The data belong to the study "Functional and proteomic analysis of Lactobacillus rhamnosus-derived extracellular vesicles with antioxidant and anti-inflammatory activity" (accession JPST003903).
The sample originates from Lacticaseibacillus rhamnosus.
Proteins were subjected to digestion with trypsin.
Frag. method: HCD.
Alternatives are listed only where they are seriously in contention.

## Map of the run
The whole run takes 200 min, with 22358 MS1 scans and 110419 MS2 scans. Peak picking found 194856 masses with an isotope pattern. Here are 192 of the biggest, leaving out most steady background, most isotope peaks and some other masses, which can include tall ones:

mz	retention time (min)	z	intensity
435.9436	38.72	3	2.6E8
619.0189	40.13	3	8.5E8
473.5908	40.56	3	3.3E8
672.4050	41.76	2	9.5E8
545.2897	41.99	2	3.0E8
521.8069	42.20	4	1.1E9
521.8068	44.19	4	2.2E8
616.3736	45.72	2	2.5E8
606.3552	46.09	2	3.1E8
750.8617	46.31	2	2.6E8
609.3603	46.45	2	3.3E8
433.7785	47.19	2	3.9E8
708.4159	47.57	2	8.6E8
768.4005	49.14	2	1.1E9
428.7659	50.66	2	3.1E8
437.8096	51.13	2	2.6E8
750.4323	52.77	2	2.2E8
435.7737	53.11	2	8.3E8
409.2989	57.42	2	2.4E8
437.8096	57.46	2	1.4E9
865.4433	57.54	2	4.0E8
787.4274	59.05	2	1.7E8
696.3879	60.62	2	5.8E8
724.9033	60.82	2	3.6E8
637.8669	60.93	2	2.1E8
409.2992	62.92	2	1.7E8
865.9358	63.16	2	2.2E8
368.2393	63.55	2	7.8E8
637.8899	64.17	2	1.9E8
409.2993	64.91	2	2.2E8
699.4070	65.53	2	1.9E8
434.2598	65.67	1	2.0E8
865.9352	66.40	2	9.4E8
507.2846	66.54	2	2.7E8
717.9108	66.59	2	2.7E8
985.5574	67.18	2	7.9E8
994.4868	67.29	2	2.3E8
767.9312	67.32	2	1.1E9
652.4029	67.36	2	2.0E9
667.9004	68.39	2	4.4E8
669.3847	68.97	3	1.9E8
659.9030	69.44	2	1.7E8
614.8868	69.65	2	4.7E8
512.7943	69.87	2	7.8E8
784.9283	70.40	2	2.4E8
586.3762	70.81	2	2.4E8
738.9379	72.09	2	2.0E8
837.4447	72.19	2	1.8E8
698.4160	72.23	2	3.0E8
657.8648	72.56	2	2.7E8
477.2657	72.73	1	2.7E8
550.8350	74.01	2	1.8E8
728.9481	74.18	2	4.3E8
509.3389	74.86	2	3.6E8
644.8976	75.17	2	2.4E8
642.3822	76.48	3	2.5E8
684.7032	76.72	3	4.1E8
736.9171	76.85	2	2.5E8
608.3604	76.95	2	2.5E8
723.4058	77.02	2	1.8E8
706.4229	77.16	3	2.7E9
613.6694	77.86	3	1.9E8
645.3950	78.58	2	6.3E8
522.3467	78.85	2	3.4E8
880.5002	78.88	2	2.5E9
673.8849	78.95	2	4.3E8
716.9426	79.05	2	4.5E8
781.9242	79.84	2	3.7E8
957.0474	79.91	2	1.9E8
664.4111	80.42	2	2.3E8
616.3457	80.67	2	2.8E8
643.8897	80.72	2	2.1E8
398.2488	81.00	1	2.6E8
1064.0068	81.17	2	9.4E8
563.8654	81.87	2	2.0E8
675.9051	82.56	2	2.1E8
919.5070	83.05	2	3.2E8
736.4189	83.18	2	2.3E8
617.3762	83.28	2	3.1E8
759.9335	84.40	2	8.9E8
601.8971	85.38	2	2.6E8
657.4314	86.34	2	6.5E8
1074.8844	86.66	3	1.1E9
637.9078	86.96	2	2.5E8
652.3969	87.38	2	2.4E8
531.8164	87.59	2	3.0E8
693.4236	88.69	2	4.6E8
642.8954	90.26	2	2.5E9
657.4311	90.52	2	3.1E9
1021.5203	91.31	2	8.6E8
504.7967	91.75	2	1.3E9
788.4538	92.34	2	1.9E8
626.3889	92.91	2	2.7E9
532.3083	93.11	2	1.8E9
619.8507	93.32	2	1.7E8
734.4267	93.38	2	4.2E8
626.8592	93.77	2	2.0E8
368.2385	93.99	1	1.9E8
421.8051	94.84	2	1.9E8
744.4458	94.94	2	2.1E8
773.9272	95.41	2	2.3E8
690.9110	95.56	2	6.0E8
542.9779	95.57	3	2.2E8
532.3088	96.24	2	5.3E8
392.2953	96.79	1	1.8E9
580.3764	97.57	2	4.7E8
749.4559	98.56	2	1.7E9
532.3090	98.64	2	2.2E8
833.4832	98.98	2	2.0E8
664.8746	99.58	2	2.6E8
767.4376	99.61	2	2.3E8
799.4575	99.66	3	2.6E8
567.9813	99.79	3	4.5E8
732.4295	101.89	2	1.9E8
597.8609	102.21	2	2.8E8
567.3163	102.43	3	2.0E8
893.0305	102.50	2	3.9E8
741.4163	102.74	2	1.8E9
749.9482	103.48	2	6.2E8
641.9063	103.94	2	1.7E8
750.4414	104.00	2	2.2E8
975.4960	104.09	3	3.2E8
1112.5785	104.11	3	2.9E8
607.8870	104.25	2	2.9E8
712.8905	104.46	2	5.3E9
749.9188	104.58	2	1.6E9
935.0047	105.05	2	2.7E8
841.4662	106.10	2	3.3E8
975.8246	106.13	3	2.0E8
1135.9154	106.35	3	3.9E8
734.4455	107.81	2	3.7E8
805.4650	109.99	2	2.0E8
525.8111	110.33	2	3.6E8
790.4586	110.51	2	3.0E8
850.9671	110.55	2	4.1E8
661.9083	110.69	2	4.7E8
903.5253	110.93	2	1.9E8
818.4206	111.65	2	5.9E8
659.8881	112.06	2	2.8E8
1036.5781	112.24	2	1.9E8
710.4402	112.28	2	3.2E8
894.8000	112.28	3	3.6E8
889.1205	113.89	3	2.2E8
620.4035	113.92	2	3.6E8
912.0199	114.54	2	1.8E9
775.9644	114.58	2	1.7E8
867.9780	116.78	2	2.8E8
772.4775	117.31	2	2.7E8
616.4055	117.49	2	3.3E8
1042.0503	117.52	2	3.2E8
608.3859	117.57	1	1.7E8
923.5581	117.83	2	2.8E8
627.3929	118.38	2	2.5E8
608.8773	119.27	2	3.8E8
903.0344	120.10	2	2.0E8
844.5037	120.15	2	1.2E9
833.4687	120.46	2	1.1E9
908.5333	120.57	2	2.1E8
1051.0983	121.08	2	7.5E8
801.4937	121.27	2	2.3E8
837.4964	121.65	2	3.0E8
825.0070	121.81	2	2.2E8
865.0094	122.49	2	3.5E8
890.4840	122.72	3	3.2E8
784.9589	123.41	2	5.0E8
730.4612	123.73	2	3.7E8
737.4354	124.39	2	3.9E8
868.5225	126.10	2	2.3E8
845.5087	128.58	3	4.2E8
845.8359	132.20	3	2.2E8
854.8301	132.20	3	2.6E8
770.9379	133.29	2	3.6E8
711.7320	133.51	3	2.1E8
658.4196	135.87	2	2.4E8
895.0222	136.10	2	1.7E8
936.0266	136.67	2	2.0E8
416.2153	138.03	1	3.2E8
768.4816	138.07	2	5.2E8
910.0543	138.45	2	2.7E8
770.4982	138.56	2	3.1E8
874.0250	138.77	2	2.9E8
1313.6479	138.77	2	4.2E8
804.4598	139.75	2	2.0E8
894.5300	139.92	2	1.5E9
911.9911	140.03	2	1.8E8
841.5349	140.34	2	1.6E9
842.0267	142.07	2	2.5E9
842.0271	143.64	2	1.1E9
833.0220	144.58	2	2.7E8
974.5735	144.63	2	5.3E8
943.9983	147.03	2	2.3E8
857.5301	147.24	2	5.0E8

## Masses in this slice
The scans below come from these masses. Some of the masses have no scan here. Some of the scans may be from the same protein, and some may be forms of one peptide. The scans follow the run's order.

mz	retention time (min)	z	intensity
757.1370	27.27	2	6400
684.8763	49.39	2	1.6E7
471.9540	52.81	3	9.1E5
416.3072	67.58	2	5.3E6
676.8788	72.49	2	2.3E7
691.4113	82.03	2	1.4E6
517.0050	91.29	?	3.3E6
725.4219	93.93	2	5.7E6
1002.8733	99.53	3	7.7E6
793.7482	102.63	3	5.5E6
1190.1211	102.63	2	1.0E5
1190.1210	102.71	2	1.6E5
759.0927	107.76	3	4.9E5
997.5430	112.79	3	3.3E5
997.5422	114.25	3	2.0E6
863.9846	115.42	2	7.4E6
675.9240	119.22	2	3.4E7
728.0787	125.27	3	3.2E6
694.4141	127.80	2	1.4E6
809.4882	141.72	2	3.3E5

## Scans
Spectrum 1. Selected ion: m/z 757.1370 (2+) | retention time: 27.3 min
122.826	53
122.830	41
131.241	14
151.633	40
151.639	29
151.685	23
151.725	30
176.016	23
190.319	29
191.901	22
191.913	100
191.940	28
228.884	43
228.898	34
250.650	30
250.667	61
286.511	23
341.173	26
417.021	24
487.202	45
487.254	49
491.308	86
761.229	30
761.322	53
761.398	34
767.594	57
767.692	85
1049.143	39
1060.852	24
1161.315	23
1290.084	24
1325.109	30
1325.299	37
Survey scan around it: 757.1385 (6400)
Interpreted peaks: none
Rank 1: unknown

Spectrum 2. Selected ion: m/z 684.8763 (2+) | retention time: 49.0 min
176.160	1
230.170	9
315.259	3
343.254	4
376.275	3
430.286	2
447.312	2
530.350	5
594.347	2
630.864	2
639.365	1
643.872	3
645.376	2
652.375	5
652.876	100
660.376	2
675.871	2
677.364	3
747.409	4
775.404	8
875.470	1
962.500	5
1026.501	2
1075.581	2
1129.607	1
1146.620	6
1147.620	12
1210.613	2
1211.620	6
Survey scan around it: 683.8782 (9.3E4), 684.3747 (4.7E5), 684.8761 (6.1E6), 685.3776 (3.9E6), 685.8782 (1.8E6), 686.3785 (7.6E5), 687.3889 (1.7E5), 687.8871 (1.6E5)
Interpreted peaks: 230.17 (cleaved tag), 315.26 (a(1)+), 343.25 (b(1)+), 376.28 (y(1)+), 430.29 (b(2)+), 447.31 (y(2)+), 530.35 (y(3)-CH4SO+), 594.35 (y(3)+), 645.38 (y(4)-CH4SO+), 652.88 (precursor-CH4SO++), 660.38 (b(4)+), 675.87 (precursor-H2O++), 747.41 (a(5)+), 775.40 (b(5)+), 875.47 (y(6)-CH4SO+), 962.50 (y(7)-CH4SO+), 1026.50 (y(7)+)
Rank 1: [TMT6plex]-LSTEDM[Oxidation]AK[TMT6plex]
Assignment confidence: 90%
Next best: n/a
Protein: Phosphoenolpyruvate-protein phosphotransferase (ptsP, A0AAP8LWJ1)

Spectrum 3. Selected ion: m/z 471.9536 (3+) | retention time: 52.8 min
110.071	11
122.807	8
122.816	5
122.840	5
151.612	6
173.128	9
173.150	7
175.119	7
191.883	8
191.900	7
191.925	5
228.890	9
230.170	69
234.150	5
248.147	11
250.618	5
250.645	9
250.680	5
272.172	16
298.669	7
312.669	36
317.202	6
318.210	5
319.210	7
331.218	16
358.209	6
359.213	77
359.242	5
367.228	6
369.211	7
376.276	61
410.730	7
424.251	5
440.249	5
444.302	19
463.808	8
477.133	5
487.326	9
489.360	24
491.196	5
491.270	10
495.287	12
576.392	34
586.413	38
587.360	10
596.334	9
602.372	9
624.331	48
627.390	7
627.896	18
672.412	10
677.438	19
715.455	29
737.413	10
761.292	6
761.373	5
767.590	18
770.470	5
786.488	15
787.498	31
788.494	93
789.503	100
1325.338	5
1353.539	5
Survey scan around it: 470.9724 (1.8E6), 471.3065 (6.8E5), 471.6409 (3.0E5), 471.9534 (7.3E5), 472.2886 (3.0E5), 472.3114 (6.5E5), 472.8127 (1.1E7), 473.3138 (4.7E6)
Interpreted peaks: 110.07 (H immonium), 230.17 (cleaved tag), 248.15 (b(3)++), 312.67 (b(4)++), 367.23 (b(1)+), 369.21 (b(5)++), 376.28 (y(1)+), 410.73 (b(6)-H2O++), 424.25 (b(2)+), 489.36 (y(2)+), 495.29 (b(3)+), 576.39 (y(3)+), 596.33 (a(4)+), 624.33 (b(4)+), 677.44 (y(4)+), 737.41 (b(5)+)
Rank 1: [TMT6plex]-HGAELTSIK[TMT6plex]
Assignment confidence: 99%
Next best: n/a
Protein: Aldose epimerase (BWR10_06785, A0A179XNQ0)

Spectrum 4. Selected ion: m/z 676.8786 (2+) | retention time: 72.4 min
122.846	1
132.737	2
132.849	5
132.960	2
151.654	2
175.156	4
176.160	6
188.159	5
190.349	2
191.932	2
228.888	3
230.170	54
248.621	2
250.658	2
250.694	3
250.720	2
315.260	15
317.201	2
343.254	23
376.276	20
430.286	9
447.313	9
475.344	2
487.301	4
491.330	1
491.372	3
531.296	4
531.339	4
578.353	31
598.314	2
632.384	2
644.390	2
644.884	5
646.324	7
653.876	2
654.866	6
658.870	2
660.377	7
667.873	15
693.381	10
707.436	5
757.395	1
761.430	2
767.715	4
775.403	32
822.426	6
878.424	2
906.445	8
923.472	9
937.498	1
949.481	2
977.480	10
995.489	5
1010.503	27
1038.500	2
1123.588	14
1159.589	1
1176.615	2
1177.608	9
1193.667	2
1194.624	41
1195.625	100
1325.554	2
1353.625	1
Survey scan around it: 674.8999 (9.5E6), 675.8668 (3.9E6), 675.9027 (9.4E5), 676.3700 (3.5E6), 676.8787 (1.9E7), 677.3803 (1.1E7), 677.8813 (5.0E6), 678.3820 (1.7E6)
Against scan 2, the neutral mass is about 16.00 Da lighter. Recurring here: scan 2's b(1)+, b(2)+, b(4)+, b(5)+, y(1)+ and y(2)+. Shifted by that mass: that scan's y(3)+ to 578.35, y(7)+ to 1010.50.
Interpreted peaks: 230.17 (cleaved tag), 315.26 (a(1)+), 343.25 (b(1)+), 376.28 (y(1)+), 430.29 (b(2)+), 447.31 (y(2)+), 531.34 (b(3)+), 578.35 (y(3)+), 632.38 (a(4)+), 660.38 (b(4)+), 667.87 (precursor-H2O++), 693.38 (y(4)+), 757.40 (b(5)-H2O+), 775.40 (b(5)+), 822.43 (y(5)+), 906.45 (b(6)+), 923.47 (y(6)+), 949.48 (a(7)+), 977.48 (b(7)+), 1010.50 (y(7)+)
Rank 1: [TMT6plex]-LSTEDMAK[TMT6plex]
Assignment confidence: 99%
Next best: n/a
Protein: Phosphoenolpyruvate-protein phosphotransferase (ptsP, A0AAP8LWJ1)

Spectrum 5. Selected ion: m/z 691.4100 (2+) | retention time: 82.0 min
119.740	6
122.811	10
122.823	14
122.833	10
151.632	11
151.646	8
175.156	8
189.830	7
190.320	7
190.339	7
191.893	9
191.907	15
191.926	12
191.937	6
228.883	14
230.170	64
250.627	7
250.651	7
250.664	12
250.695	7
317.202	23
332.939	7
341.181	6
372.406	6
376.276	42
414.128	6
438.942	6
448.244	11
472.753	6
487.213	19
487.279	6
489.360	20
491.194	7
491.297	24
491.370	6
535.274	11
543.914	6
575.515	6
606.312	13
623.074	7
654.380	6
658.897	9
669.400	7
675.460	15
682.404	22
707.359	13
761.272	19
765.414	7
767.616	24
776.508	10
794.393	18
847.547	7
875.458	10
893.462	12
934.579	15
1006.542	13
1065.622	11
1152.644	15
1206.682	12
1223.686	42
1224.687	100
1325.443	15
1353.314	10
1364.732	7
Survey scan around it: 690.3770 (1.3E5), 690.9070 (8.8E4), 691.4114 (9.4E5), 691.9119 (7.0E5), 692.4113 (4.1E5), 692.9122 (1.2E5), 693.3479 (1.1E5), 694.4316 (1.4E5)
Interpreted peaks: 230.17 (cleaved tag), 317.20 (b(1)+), 376.28 (y(1)+), 448.24 (b(2)+), 489.36 (y(2)+), 535.27 (b(3)+), 606.31 (b(4)+), 675.46 (y(4)+), 682.40 (precursor-H2O++), 707.36 (b(5)+), 776.51 (y(5)+), 794.39 (b(6)+), 847.55 (y(6)+), 875.46 (b(7)-H2O+), 893.46 (b(7)+), 934.58 (y(7)+), 1006.54 (b(8)+), 1065.62 (y(8)+)
Rank 1: [TMT6plex]-SMSATSVLK[TMT6plex]
Assignment confidence: 99%
Next best: n/a
Protein: Phosphoenolpyruvate-protein phosphotransferase (ptsP, A0AAP8LWJ1)

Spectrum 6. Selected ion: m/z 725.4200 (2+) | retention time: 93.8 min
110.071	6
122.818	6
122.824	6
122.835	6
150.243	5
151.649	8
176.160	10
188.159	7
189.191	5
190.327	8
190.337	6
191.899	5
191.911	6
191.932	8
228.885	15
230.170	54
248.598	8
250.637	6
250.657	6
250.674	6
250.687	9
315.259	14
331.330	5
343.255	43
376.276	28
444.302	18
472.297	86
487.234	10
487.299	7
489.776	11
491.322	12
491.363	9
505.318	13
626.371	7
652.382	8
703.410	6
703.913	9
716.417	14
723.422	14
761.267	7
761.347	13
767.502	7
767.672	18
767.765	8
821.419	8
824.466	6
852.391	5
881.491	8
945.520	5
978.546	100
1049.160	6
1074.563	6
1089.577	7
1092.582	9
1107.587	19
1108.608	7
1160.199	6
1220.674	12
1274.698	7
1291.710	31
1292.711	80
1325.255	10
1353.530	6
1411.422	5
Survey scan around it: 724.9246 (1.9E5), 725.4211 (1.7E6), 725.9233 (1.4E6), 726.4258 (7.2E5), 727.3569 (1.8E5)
Interpreted peaks: 230.17 (cleaved tag), 315.26 (a(1)+), 343.26 (b(1)+), 376.28 (y(1)+), 444.30 (a(2)+), 472.30 (b(2)+), 489.78 (y(7)++), 505.32 (y(2)+), 626.37 (b(4)+), 652.38 (y(3)+), 716.42 (precursor-H2O++), 723.42 (y(4)+), 824.47 (y(5)+), 881.49 (y(6)+), 945.52 (b(7)+), 978.55 (y(7)+), 1074.56 (b(8)+), 1089.58 (y(8)-H2O+), 1107.59 (y(8)+)
Rank 1: [TMT6plex]-LEPGTAFEK[TMT6plex]
Assignment confidence: 99%
Next best: n/a
Protein: Aldose epimerase (BWR10_06785, A0A179XNQ0)

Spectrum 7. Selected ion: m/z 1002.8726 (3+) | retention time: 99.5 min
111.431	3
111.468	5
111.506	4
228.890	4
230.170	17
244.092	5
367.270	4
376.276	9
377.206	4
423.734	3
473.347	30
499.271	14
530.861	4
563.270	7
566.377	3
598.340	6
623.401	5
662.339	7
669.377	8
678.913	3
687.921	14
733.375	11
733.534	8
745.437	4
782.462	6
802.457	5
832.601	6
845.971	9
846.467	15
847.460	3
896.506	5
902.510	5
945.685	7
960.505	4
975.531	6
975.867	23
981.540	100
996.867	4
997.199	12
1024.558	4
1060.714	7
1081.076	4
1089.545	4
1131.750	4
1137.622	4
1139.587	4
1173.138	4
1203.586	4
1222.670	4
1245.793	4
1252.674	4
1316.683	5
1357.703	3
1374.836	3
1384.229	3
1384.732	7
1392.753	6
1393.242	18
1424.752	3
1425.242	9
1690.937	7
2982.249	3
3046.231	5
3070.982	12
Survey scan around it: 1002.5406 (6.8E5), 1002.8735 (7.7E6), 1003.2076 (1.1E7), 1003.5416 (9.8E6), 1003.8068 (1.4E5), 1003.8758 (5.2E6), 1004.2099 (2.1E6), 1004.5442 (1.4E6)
Interpreted peaks: 230.17 (cleaved tag), 244.09 (int. NE), 367.27 (y(2)++), 376.28 (y(1)+), 377.21 (b(1)+), 473.35 (y(4)++), 499.27 (b(3)-CH4SO+), 530.86 (y(5)++), 563.27 (b(3)+), 566.38 (y(6)++), 598.34 (b(4)-CH4SO+), 623.40 (y(7)++), 662.34 (b(4)+), 669.38 (b(5)-CH4SO+), 678.91 (y(8)-H2O++), 687.92 (y(8)++), 733.38 (b(5)+), 733.53 (y(2)+), 745.44 (y(9)++), 782.46 (b(6)-CH4SO+), 802.46 (y(10)++), 832.60 (y(3)+), 845.97 (y(11)++), 846.47 (b(6)+), 896.51 (b(7)-CH4SO+), 902.51 (y(12)++), 945.69 (y(4)+), 960.51 (b(7)+), 981.54 (precursor-CH4SO+++), 996.87 (precursor-H2O+++), 997.20 (precursor-NH3+++), 1060.71 (y(5)+), 1081.08 (y(15)++), 1089.55 (b(8)+), 1131.75 (y(6)+), 1137.62 (y(16)++), 1139.59 (b(9)-CH4SO+), 1173.14 (y(17)++), 1203.59 (b(9)+), 1222.67 (y(18)++), 1245.79 (y(7)+), 1252.67 (b(10)-CH4SO+), 1316.68 (b(10)+), 1374.84 (y(8)+), 1690.94 (y(11)+)
Rank 1: [TMT6plex]-M[Oxidation]ADVALNENISNDENADLVK[TMT6plex]K[TMT6plex]
Assignment confidence: 99%
Next best: n/a
Protein: Phosphoenolpyruvate-protein phosphotransferase (ptsP, A0AAP8LWJ1)

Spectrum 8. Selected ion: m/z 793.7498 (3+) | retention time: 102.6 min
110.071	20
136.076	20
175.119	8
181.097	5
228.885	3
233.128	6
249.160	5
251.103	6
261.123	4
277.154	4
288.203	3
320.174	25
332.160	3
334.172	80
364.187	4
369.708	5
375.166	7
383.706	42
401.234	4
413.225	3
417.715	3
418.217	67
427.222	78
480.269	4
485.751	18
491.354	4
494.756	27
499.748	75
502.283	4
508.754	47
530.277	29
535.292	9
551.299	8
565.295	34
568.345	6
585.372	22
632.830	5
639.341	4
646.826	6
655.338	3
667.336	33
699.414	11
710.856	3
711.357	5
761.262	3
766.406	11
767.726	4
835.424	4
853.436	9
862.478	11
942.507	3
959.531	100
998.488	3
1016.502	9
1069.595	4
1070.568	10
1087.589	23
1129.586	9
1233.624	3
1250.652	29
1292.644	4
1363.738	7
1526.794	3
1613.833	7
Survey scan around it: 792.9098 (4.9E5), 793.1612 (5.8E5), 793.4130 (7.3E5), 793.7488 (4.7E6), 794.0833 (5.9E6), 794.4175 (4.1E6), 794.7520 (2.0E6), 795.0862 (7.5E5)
Interpreted peaks: 110.07 (H immonium), 136.08 (Y immonium), 175.12 (y(1)+), 233.13 (int. PY-CO), 249.16 (int. YL-CO), 251.10 (int. SY), 261.12 (int. PY), 277.15 (int. YL), 288.20 (y(2)+), 334.17 (b(4)++), 364.19 (int. SYL), 375.17 (int. PYN), 383.71 (b(5)++), 401.23 (b(2)+), 418.22 (b(6)-H2O++), 427.22 (b(6)++), 480.27 (y(8)++), 499.75 (b(7)-H2O++), 502.28 (a(3)+), 508.75 (b(7)++), 530.28 (b(3)+), 535.29 (y(9)-H2O++), 565.30 (b(8)++), 568.35 (y(5)-NH3+), 585.37 (y(5)+), 639.34 (a(4)+), 646.83 (b(9)++), 667.34 (b(4)+), 699.41 (y(6)+), 710.86 (b(10)++), 711.36 (b(10)++ 13C), 766.41 (b(5)+), 835.42 (b(6)-H2O+), 853.44 (b(6)+), 862.48 (y(7)+), 942.51 (y(8)-NH3+), 959.53 (y(8)+), 998.49 (b(7)-H2O+), 1016.50 (b(7)+), 1070.57 (y(9)-NH3+), 1087.59 (y(9)+), 1129.59 (b(8)+), 1233.62 (y(10)-NH3+), 1250.65 (y(10)+), 1292.64 (b(9)+), 1363.74 (y(11)+), 1526.79 (y(12)+), 1613.83 (y(13)+)
Rank 1: [TMT6plex]-GNEHVSYLYQPYNPSILR
Assignment confidence: 99%
Next best: n/a
Protein: Phosphoenolpyruvate-protein phosphotransferase (ptsP, A0AAP8LWJ1)

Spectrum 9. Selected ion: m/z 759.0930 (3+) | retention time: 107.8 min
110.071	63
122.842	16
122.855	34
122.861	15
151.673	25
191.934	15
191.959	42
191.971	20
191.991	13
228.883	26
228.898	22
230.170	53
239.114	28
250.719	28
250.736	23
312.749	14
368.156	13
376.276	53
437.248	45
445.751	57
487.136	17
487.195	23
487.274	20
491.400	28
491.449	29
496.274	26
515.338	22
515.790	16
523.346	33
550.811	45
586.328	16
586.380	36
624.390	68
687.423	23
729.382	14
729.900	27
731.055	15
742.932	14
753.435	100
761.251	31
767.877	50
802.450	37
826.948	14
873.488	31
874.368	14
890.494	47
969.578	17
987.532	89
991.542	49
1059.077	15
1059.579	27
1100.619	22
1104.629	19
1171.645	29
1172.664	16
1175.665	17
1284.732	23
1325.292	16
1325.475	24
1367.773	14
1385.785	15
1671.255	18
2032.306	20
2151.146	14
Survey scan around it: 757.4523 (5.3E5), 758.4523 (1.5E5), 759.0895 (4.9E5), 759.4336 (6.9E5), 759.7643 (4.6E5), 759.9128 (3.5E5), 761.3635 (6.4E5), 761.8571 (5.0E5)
Interpreted peaks: 110.07 (H immonium), 230.17 (cleaved tag), 239.11 (int. TH), 368.16 (int. THE), 376.28 (y(1)+), 445.75 (y(5)++), 487.27 (y(6)-H2O++), 496.27 (y(6)++), 515.34 (b(3)+), 523.35 (y(2)+), 586.38 (b(4)+), 624.39 (y(3)+), 687.42 (b(5)+), 753.44 (y(4)+), 802.45 (b(6)+), 873.49 (b(7)+), 890.49 (y(5)+), 987.53 (b(8)+), 991.54 (y(6)+), 1100.62 (b(9)+), 1104.63 (y(7)+), 1171.65 (b(10)+), 1175.67 (y(8)+), 1284.73 (b(11)+), 1367.77 (b(12)-H2O+), 1385.79 (b(12)+)
Rank 1: [TMT6plex]-TLAATDANLALTHETFK[TMT6plex]
Assignment confidence: 99%
Next best: n/a
Protein: Aldose epimerase (BWR10_06785, A0A179XNQ0)

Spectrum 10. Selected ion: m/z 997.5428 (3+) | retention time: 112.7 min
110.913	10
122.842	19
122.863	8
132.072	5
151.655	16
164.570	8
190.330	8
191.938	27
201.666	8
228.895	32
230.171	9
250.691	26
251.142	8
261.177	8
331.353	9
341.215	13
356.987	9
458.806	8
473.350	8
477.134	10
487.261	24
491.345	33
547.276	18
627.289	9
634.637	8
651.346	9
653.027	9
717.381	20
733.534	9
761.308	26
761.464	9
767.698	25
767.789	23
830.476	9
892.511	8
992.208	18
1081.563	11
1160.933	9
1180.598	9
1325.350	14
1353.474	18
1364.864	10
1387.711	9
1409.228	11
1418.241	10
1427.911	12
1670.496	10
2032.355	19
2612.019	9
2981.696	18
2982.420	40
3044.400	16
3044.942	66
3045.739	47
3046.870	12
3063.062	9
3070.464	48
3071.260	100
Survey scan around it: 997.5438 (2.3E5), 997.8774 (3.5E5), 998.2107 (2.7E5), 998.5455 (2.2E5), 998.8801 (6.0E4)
Compared with scan 7, the neutral mass is about 15.99 Da lighter. Recurring here: that scan's y(2)+ and y(4)++. Moved by the same mass: that scan's b(3)+ to 547.28, b(5)+ to 717.38.
Interpreted peaks: 230.17 (cleaved tag), 473.35 (y(4)++), 547.28 (b(3)+), 717.38 (b(5)+), 733.53 (y(2)+), 1387.71 (b(11)+)
Rank 1: [TMT6plex]-MADVALNENISNDENADLVK[TMT6plex]K[TMT6plex]
Assignment confidence: 90%
Next best: n/a
Protein: Phosphoenolpyruvate-protein phosphotransferase (ptsP, A0AAP8LWJ1)

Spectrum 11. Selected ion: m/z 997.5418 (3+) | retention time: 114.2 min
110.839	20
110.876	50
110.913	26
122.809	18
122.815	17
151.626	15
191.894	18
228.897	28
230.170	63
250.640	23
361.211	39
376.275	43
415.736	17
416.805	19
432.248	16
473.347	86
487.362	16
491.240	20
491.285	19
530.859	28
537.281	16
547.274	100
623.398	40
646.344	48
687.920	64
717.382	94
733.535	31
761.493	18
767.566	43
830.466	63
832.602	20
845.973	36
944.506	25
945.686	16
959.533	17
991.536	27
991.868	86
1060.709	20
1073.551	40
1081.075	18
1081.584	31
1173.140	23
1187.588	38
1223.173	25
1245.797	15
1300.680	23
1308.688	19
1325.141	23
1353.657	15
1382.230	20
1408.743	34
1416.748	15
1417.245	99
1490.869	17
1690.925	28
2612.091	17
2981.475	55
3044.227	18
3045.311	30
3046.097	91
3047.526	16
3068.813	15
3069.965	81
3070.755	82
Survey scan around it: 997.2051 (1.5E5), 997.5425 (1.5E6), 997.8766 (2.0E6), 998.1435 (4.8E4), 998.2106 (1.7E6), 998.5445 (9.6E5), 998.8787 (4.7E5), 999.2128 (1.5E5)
The same precursor as scan 10, but 2 min later. The peaks in common include scan 10's b(3)+, b(5)+, y(2)+ and y(4)++.
Interpreted peaks: 230.17 (cleaved tag), 361.21 (b(1)+), 376.28 (y(1)+), 416.81 (y(3)++), 432.25 (b(2)+), 473.35 (y(4)++), 530.86 (y(5)++), 547.27 (b(3)+), 623.40 (y(7)++), 646.34 (b(4)+), 687.92 (y(8)++), 717.38 (b(5)+), 733.54 (y(2)+), 830.47 (b(6)+), 832.60 (y(3)+), 845.97 (y(11)++), 944.51 (b(7)+), 945.69 (y(4)+), 959.53 (y(13)++), 991.54 (precursor-H2O+++), 991.87 (precursor-NH3+++), 1060.71 (y(5)+), 1073.55 (b(8)+), 1081.08 (y(15)++), 1081.58 (y(15)++ 13C), 1173.14 (y(17)++), 1187.59 (b(9)+), 1245.80 (y(7)+), 1300.68 (b(10)+), 1690.93 (y(11)+)
Rank 1: [TMT6plex]-MADVALNENISNDENADLVK[TMT6plex]K[TMT6plex]
Assignment confidence: 99%
Next best: n/a
Protein: Phosphoenolpyruvate-protein phosphotransferase (ptsP, A0AAP8LWJ1)

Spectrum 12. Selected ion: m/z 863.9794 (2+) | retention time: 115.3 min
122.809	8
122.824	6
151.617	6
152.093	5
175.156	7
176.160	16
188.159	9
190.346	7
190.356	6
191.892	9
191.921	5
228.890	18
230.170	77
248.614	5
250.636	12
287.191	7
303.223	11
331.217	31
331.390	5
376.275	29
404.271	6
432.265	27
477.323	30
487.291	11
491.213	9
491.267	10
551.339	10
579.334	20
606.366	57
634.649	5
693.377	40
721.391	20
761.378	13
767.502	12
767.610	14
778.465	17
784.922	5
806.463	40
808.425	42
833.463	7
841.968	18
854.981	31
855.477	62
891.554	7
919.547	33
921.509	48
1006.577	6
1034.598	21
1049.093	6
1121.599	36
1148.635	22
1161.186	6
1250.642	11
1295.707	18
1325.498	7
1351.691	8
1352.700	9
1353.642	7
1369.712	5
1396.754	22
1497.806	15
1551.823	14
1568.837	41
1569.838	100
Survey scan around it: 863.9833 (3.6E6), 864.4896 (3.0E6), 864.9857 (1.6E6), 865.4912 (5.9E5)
Interpreted peaks: 230.17 (cleaved tag), 303.22 (a(1)+), 331.22 (b(1)+), 376.28 (y(1)+), 404.27 (a(2)+), 432.27 (b(2)+), 477.32 (y(2)+), 551.34 (a(3)+), 579.33 (b(3)+), 606.37 (y(3)+), 693.38 (b(4)+), 721.39 (y(4)+), 778.47 (a(5)+), 806.46 (b(5)+), 808.43 (y(5)+), 854.98 (precursor-H2O++), 855.48 (precursor-NH3++), 891.55 (a(6)+), 919.55 (b(6)+), 921.51 (y(6)+), 1006.58 (b(7)+), 1034.60 (y(7)+), 1121.60 (b(8)+), 1148.64 (y(8)+), 1250.64 (b(9)+), 1295.71 (y(9)+), 1351.69 (b(10)+), 1352.70 (b(10)+ 13C), 1396.75 (y(10)+)
Rank 1: [TMT6plex]-TTFNLLSDETK[TMT6plex]
Assignment confidence: 90%
Next best: n/a
Protein: Aldose epimerase (BWR10_06785, A0A179XNQ0)

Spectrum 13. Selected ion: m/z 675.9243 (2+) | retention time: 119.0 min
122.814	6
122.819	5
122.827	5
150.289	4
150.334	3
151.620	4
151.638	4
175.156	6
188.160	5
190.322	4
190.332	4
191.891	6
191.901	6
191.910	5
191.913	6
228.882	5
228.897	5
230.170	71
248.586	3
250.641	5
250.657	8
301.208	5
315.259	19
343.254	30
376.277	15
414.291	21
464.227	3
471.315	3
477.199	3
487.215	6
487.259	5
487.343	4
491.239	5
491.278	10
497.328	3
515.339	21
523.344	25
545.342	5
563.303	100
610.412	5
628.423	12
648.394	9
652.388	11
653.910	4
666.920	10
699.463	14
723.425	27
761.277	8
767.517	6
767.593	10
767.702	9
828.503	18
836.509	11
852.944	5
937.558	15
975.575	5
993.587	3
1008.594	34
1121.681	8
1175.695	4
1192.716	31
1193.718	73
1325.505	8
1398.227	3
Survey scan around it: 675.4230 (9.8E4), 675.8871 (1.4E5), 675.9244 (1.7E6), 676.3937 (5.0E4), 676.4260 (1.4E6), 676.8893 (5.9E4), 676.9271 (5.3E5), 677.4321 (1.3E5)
Interpreted peaks: 230.17 (cleaved tag), 315.26 (a(1)+), 343.25 (b(1)+), 376.28 (y(1)+), 414.29 (b(2)+), 487.34 (a(3)+), 497.33 (b(3)-H2O+), 515.34 (b(3)+), 523.34 (y(2)+), 610.41 (b(4)-H2O+), 628.42 (b(4)+), 652.39 (y(3)+), 666.92 (precursor-H2O++), 699.46 (b(5)+), 723.43 (y(4)+), 828.50 (b(6)+), 836.51 (y(5)+), 937.56 (y(6)+), 975.58 (b(7)+), 1008.59 (y(7)+)
Rank 1: [TMT6plex]-IATIAEFK[TMT6plex]
Assignment confidence: 99%
Next best: n/a
Protein: Phosphoenolpyruvate-protein phosphotransferase (ptsP, A0AAP8LWJ1)

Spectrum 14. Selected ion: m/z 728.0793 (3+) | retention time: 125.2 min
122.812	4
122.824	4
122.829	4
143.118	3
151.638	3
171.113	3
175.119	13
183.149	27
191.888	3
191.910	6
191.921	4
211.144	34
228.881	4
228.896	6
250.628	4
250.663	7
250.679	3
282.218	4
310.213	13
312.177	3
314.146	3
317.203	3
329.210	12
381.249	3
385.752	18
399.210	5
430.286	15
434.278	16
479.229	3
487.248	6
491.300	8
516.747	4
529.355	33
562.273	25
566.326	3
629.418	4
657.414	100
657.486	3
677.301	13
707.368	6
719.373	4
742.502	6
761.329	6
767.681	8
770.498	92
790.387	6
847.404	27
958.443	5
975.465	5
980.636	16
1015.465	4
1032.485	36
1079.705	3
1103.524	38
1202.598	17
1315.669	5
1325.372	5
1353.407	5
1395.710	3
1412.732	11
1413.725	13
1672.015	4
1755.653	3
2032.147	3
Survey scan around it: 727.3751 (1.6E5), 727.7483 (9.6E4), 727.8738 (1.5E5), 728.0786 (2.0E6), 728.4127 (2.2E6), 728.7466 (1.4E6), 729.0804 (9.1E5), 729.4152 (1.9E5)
Interpreted peaks: 143.12 (int. VA-CO), 171.11 (int. VA), 175.12 (y(1)+), 183.15 (int. IP-CO), 211.14 (int. IP), 310.21 (int. PLV), 312.18 (y(2)+), 314.15 (int. AGQG), 317.20 (b(1)+), 381.25 (int. PLVA), 399.21 (y(3)+), 430.29 (b(2)+), 479.23 (y(8)-H2O++), 516.75 (y(9)++), 529.36 (b(3)+), 562.27 (y(4)+), 566.33 (int. PLVAGQ), 629.42 (a(4)+), 657.41 (b(4)+), 677.30 (y(5)+), 742.50 (a(5)+), 770.50 (b(5)+), 790.39 (y(6)+), 847.40 (y(7)+), 958.44 (y(8)-NH3+), 975.47 (y(8)+), 980.64 (b(7)+), 1015.47 (y(9)-NH3+), 1032.49 (y(9)+), 1079.71 (b(8)+), 1103.52 (y(10)+), 1202.60 (y(11)+), 1315.67 (y(12)+), 1395.71 (y(13)-NH3+), 1412.73 (y(13)+), 1413.73 (y(13)+ 13C)
Rank 1: [TMT6plex]-SLVQIPLVAGQGIDYSHR
Assignment confidence: 99%
Next best: n/a
Protein: Aldose epimerase (BWR10_06785, A0A179XNQ0)

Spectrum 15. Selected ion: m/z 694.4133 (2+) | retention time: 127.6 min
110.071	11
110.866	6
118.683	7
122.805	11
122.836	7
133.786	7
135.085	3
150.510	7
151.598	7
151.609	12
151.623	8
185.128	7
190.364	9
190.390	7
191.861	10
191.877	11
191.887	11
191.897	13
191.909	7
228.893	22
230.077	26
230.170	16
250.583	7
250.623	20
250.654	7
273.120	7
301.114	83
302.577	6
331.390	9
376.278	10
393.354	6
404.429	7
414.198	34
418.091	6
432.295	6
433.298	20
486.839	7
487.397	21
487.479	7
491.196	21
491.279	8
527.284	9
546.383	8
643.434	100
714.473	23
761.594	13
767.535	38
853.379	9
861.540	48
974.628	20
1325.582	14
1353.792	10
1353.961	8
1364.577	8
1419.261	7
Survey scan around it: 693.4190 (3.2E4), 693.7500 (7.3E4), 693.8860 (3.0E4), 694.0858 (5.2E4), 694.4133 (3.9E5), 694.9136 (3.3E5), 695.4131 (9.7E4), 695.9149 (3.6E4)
Interpreted peaks: 185.13 (int. AL), 230.08 (b(2)+), 230.17 (cleaved tag), 273.12 (a(3)+), 301.11 (b(3)+), 376.28 (y(1)+), 414.20 (b(4)+), 433.30 (y(2)+), 527.28 (b(5)+), 546.38 (y(3)+), 643.43 (y(4)+), 714.47 (y(5)+), 861.54 (y(6)+), 974.63 (y(7)+)
Rank 1: NDALIFAPLGK[TMT6plex]
Assignment confidence: 99%
Next best: n/a
Protein: Aldose epimerase (BWR10_06785, A0A179XNQ0)

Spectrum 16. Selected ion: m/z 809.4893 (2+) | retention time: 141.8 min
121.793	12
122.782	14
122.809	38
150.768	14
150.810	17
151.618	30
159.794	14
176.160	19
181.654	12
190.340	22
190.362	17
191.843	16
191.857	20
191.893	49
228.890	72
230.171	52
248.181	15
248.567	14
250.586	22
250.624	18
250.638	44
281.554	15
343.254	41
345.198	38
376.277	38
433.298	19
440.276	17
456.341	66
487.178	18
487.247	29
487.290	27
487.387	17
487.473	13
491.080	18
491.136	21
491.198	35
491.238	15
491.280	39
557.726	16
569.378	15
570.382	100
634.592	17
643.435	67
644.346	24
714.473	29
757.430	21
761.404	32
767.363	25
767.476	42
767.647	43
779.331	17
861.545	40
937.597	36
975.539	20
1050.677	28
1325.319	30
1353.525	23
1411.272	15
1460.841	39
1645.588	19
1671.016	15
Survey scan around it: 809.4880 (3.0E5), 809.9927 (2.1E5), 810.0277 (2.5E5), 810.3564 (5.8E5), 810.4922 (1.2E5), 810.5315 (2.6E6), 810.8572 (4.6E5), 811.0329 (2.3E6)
Relative to scan 15, the neutral mass is about 230.15 Da heavier. The peaks in common include that scan's y(1)+, y(2)+, y(4)+, y(5)+ and y(6)+. Moved by the same mass: that scan's b(4)+ to 644.35, b(5)+ to 757.43.
Interpreted peaks: 230.17 (cleaved tag), 345.20 (b(1)+), 376.28 (y(1)+), 433.30 (y(2)+), 643.44 (y(4)+), 644.35 (b(4)+), 714.47 (y(5)+), 757.43 (b(5)+), 861.55 (y(6)+), 975.54 (b(7)+)
Rank 1: [TMT6plex]-N[Deamidated]DALIFAPLGK[TMT6plex]
Assignment confidence: 99%
Next best: n/a
Protein: Aldose epimerase (BWR10_06785, A0A179XNQ0)

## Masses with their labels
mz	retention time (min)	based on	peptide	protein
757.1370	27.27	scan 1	unknown	-
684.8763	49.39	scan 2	[TMT6plex]-LSTEDM[Oxidation]AK[TMT6plex]	ptsP
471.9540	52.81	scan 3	[TMT6plex]-HGAELTSIK[TMT6plex]	Aldose epimerase (A0A179XNQ0)
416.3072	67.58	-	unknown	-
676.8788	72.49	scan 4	[TMT6plex]-LSTEDMAK[TMT6plex]	ptsP
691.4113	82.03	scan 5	[TMT6plex]-SMSATSVLK[TMT6plex]	ptsP
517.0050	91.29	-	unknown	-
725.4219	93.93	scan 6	[TMT6plex]-LEPGTAFEK[TMT6plex]	Aldose epimerase (A0A179XNQ0)
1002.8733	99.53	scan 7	[TMT6plex]-M[Oxidation]ADVALNENISNDENADLVK[TMT6plex]K[TMT6plex]	ptsP
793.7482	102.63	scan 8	[TMT6plex]-GNEHVSYLYQPYNPSILR	ptsP
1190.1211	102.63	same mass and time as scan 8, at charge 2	[TMT6plex]-GNEHVSYLYQPYNPSILR	ptsP
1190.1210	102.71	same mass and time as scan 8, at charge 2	[TMT6plex]-GNEHVSYLYQPYNPSILR	ptsP
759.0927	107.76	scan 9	[TMT6plex]-TLAATDANLALTHETFK[TMT6plex]	Aldose epimerase (A0A179XNQ0)
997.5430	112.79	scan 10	[TMT6plex]-MADVALNENISNDENADLVK[TMT6plex]K[TMT6plex]	ptsP
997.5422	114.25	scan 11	[TMT6plex]-MADVALNENISNDENADLVK[TMT6plex]K[TMT6plex]	ptsP
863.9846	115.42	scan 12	[TMT6plex]-TTFNLLSDETK[TMT6plex]	Aldose epimerase (A0A179XNQ0)
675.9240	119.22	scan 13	[TMT6plex]-IATIAEFK[TMT6plex]	ptsP
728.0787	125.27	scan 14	[TMT6plex]-SLVQIPLVAGQGIDYSHR	Aldose epimerase (A0A179XNQ0)
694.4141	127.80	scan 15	NDALIFAPLGK[TMT6plex]	Aldose epimerase (A0A179XNQ0)
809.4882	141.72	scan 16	[TMT6plex]-N[Deamidated]DALIFAPLGK[TMT6plex]	Aldose epimerase (A0A179XNQ0)

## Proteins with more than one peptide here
- Scans 2, 4, 5, 7, 8, 10, 11 and 13: 5 peptides of Phosphoenolpyruvate-protein phosphotransferase (ptsP, A0AAP8LWJ1). These scans cover residues 395-402, 468-485, 526-534 and 542-570 of its 574 residues.
- Scans 3, 6, 9, 12, 14, 15 and 16: 6 peptides of Aldose epimerase (BWR10_06785, A0A179XNQ0). These scans cover residues 16-24, 168-224 and 277-285 of its 292 residues.